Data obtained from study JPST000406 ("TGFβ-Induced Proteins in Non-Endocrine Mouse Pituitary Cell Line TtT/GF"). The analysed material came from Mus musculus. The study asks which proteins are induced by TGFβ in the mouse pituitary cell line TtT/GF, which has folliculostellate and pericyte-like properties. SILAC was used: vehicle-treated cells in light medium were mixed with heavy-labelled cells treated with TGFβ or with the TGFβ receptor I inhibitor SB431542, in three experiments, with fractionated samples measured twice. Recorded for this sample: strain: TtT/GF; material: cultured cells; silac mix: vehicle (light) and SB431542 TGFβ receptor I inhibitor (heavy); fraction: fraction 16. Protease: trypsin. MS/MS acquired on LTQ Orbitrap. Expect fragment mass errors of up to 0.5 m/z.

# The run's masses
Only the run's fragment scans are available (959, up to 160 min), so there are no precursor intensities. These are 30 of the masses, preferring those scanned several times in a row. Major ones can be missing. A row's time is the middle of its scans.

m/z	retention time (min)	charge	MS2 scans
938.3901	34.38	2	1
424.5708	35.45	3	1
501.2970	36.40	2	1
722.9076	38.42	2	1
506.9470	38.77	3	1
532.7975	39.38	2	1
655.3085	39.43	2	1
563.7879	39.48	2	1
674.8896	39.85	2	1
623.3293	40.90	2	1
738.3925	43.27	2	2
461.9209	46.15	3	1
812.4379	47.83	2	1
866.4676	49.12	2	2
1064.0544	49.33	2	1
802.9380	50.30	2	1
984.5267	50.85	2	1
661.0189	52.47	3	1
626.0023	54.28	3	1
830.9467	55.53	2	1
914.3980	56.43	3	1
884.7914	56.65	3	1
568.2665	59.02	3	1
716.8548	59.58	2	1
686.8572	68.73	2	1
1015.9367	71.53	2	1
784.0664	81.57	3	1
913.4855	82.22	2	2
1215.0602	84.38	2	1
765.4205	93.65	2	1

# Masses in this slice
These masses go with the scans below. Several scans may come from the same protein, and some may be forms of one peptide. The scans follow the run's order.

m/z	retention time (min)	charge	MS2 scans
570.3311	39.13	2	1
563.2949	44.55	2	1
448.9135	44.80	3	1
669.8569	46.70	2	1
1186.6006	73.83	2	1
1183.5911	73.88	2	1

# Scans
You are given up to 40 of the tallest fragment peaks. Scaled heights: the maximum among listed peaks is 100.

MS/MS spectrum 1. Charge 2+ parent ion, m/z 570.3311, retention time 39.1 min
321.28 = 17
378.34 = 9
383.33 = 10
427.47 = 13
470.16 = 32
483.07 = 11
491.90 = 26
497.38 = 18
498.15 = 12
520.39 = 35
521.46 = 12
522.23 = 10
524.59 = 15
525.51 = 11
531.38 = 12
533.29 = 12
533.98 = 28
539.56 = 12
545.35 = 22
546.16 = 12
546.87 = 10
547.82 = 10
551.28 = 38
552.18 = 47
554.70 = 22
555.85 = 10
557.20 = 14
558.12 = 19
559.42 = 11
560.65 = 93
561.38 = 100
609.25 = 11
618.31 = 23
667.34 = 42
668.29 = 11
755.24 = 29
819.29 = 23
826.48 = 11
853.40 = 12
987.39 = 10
Labelled peaks:
| m/z | ion |
|---|---|
| 561.38 | p-H2O++ |
| 470.16 | y9++ |
| 755.24 | y7 |
| 819.29 | b8 |
| 618.31 | y6 |
| 321.28 | y3 |
| 531.38 | y5 |
| 826.48 | y8 |
| 609.25 | b6 |
| 987.39 | b10 |
| 378.34 | y7++ |
Sequence: AELAHSPLPAK(+6.02), probability 99%
From: Matrix remodeling-associated protein 8 (Mxra8, Q9DBV4)

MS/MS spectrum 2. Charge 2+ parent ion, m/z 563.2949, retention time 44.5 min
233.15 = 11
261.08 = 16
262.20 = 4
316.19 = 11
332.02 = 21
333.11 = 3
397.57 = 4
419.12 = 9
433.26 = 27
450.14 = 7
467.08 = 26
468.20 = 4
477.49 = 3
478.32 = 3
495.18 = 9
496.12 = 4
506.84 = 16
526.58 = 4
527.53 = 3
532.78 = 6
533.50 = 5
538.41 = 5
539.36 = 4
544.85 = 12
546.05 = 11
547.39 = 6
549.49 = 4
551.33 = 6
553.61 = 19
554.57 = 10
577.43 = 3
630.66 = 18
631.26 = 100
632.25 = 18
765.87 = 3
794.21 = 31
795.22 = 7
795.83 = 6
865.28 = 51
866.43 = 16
Labelled peaks:
| m/z | ion |
|---|---|
| 631.26 | y5 |
| 865.28 | y7 |
| 794.21 | y6 |
| 433.26 | y7++ |
| 332.02 | b3 |
| 632.25 | y5 isotope |
| 866.43 | y7 isotope |
| 506.84 | y8++ |
| 261.08 | b2 |
| 316.19 | y5++ |
| 233.15 | a2 |
| 495.18 | b4 |
| 419.12 | y3 |
| 795.22 | y6 isotope |
| 397.57 | y6++ |
| 496.12 | b4 isotope |
Sequence: LFAYPDTHR(+6.02), probability 99%
From: Catalase (Cat, P24270)

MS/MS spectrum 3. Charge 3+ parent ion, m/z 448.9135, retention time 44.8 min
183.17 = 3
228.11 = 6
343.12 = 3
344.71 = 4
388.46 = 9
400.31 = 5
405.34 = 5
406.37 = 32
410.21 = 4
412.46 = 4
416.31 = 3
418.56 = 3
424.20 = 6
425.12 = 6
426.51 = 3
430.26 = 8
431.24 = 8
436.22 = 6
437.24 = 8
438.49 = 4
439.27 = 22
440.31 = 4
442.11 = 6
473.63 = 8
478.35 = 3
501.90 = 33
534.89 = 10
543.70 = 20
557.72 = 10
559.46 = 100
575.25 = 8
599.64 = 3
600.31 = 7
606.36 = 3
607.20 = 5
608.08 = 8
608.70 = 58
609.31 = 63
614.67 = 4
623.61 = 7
Labelled peaks:
| m/z | ion |
|---|---|
| 559.46 | y11++ |
| 609.31 | y12++ |
| 501.90 | y10++ |
| 406.37 | y12+++ |
| 439.27 | b6-H2O |
| 388.46 | y7++ |
| 473.63 | y9++ |
| 430.26 | y13+++ |
| 575.25 | y5 |
| 228.11 | b3 |
| 400.31 | b5 |
| 440.31 | b6-H2O isotope |
| 478.35 | y4 |
| 343.12 | b4 |
Sequence: GAVDGGLSIPHSTK(+6.02), probability 99%
From: Large ribosomal subunit protein uL18 (Rpl5, P47962)

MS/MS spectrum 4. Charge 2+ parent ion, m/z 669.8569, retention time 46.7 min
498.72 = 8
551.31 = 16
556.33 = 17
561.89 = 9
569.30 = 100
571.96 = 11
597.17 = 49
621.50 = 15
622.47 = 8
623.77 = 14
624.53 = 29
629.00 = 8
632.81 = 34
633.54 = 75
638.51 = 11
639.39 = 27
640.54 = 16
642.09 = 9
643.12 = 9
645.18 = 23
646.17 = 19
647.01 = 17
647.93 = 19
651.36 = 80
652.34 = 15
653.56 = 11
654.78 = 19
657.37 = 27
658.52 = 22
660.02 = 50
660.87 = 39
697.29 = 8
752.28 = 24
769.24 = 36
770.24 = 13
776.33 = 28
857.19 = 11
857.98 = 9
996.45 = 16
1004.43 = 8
Compared with scan 3, the neutral mass is about 6.02 Da lighter. Shifted by that mass, divided by the ion's charge: scan 3's y5 to 569.30, y10++ to 498.72, y11++ to 556.33.
Labelled peaks:
| m/z | ion |
|---|---|
| 569.30 | y5 |
| 769.24 | y7 |
| 639.39 | b8-H2O |
| 657.37 | b8 |
| 752.28 | b9-H2O or y7-NH3 |
| 556.33 | y11++ |
| 996.45 | y10 |
| 551.31 | y5-H2O |
| 498.72 | y10++ |
| 1004.43 | b11 |
Sequence: GAVDGGLSIPHSTK, probability 99%
From: Large ribosomal subunit protein uL18 (Rpl5, P47962)

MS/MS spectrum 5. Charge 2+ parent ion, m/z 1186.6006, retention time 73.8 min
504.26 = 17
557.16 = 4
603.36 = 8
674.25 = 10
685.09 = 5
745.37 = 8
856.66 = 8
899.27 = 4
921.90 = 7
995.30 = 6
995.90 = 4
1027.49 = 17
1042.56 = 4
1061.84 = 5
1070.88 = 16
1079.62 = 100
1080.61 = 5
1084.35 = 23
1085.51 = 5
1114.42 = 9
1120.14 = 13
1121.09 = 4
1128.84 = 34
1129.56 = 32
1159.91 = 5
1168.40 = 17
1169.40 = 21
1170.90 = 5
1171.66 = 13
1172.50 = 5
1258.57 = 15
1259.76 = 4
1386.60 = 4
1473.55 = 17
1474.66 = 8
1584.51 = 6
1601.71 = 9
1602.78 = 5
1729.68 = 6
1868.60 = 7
Labelled peaks:
| m/z | ion |
|---|---|
| 1079.62 | y20++ |
| 1128.84 | y21++ |
| 1084.35 | y10 |
| 1027.49 | y9 |
| 504.26 | y3 |
| 1473.55 | y14 |
| 1258.57 | y12 |
| 1120.14 | y21-H2O++ |
| 1171.66 | y11 |
| 674.25 | y5 |
| 1114.42 | b10 |
| 1601.71 | y15 |
| 1474.66 | y14 isotope |
| 603.36 | y4 |
| 745.37 | y6 |
| 921.90 | y17++ |
| 1868.60 | b19 |
| 995.30 | y18++ |
| 1729.68 | y16 |
| 1602.78 | y15 isotope |
| 1172.50 | y11 isotope |
| 1085.51 | y10 isotope |
| 1386.60 | y13 |
| 1259.76 | y12 isotope |
| 899.27 | b8 |
Sequence: DVPAFLQQSQSSGPGQAAVWHR(+6.02), probability 99%
From: 26S proteasome non-ATPase regulatory subunit 13 (Psmd13, Q9WVJ2)

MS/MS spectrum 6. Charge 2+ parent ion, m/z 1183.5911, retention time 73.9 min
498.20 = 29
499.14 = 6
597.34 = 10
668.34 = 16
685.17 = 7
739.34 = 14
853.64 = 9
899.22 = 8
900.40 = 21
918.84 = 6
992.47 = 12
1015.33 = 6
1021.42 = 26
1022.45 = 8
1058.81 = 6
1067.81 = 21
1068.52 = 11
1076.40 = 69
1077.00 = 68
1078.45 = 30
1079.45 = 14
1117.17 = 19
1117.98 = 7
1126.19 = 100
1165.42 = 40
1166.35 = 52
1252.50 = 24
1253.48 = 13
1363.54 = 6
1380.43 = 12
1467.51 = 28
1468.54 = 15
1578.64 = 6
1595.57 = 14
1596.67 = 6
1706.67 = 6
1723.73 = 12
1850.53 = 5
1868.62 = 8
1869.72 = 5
Relative to scan 5, the neutral mass is about 6.02 Da lighter. Shared peaks include that scan's b8 and b19. Moved by the same mass: that scan's y3 to 498.20, y4 to 597.34, y5 to 668.34, y6 to 739.34, y9 to 1021.42.
Labelled peaks:
| m/z | ion |
|---|---|
| 1126.19 | y21++ |
| 1076.40 | y20++ |
| 1165.42 | y11 |
| 1078.45 | y10 |
| 498.20 | y3 |
| 1467.51 | y14 |
| 1021.42 | y9 |
| 1252.50 | y12 |
| 1117.17 | y21-H2O++ |
| 668.34 | y5 |
| 1468.54 | y14 isotope |
| 1079.45 | y10 isotope |
| 739.34 | y6 |
| 1595.57 | y15 |
| 1253.48 | y12 isotope |
| 992.47 | y18++ |
| 1723.73 | y16 |
| 1380.43 | y13 |
| 597.34 | y4 |
| 899.22 | b8 |
| 1868.62 | b19 |
| 1022.45 | y9 isotope |
| 1596.67 | y15 isotope |
| 918.84 | y17++ |
| 1706.67 | y16-NH3 |
| 1363.54 | y13-NH3 |
| 1578.64 | y15-NH3 |
| 499.14 | y3 isotope |
| 1869.72 | b19 isotope |
Sequence: DVPAFLQQSQSSGPGQAAVWHR, probability 99%
From: 26S proteasome non-ATPase regulatory subunit 13 (Psmd13, Q9WVJ2)

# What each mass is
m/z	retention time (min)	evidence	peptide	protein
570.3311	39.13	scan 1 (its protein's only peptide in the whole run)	AELAHSPLPAK(+6.02)	Mxra8 (rests on one peptide)
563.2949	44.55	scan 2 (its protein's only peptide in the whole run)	LFAYPDTHR(+6.02)	Cat (rests on one peptide)
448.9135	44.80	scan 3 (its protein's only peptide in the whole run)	GAVDGGLSIPHSTK(+6.02)	Rpl5 (rests on one peptide)
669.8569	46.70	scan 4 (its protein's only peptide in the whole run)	GAVDGGLSIPHSTK	Rpl5 (rests on one peptide)
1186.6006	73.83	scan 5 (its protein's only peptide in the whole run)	DVPAFLQQSQSSGPGQAAVWHR(+6.02)	Psmd13 (rests on one peptide)
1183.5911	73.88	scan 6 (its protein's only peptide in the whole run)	DVPAFLQQSQSSGPGQAAVWHR	Psmd13 (rests on one peptide)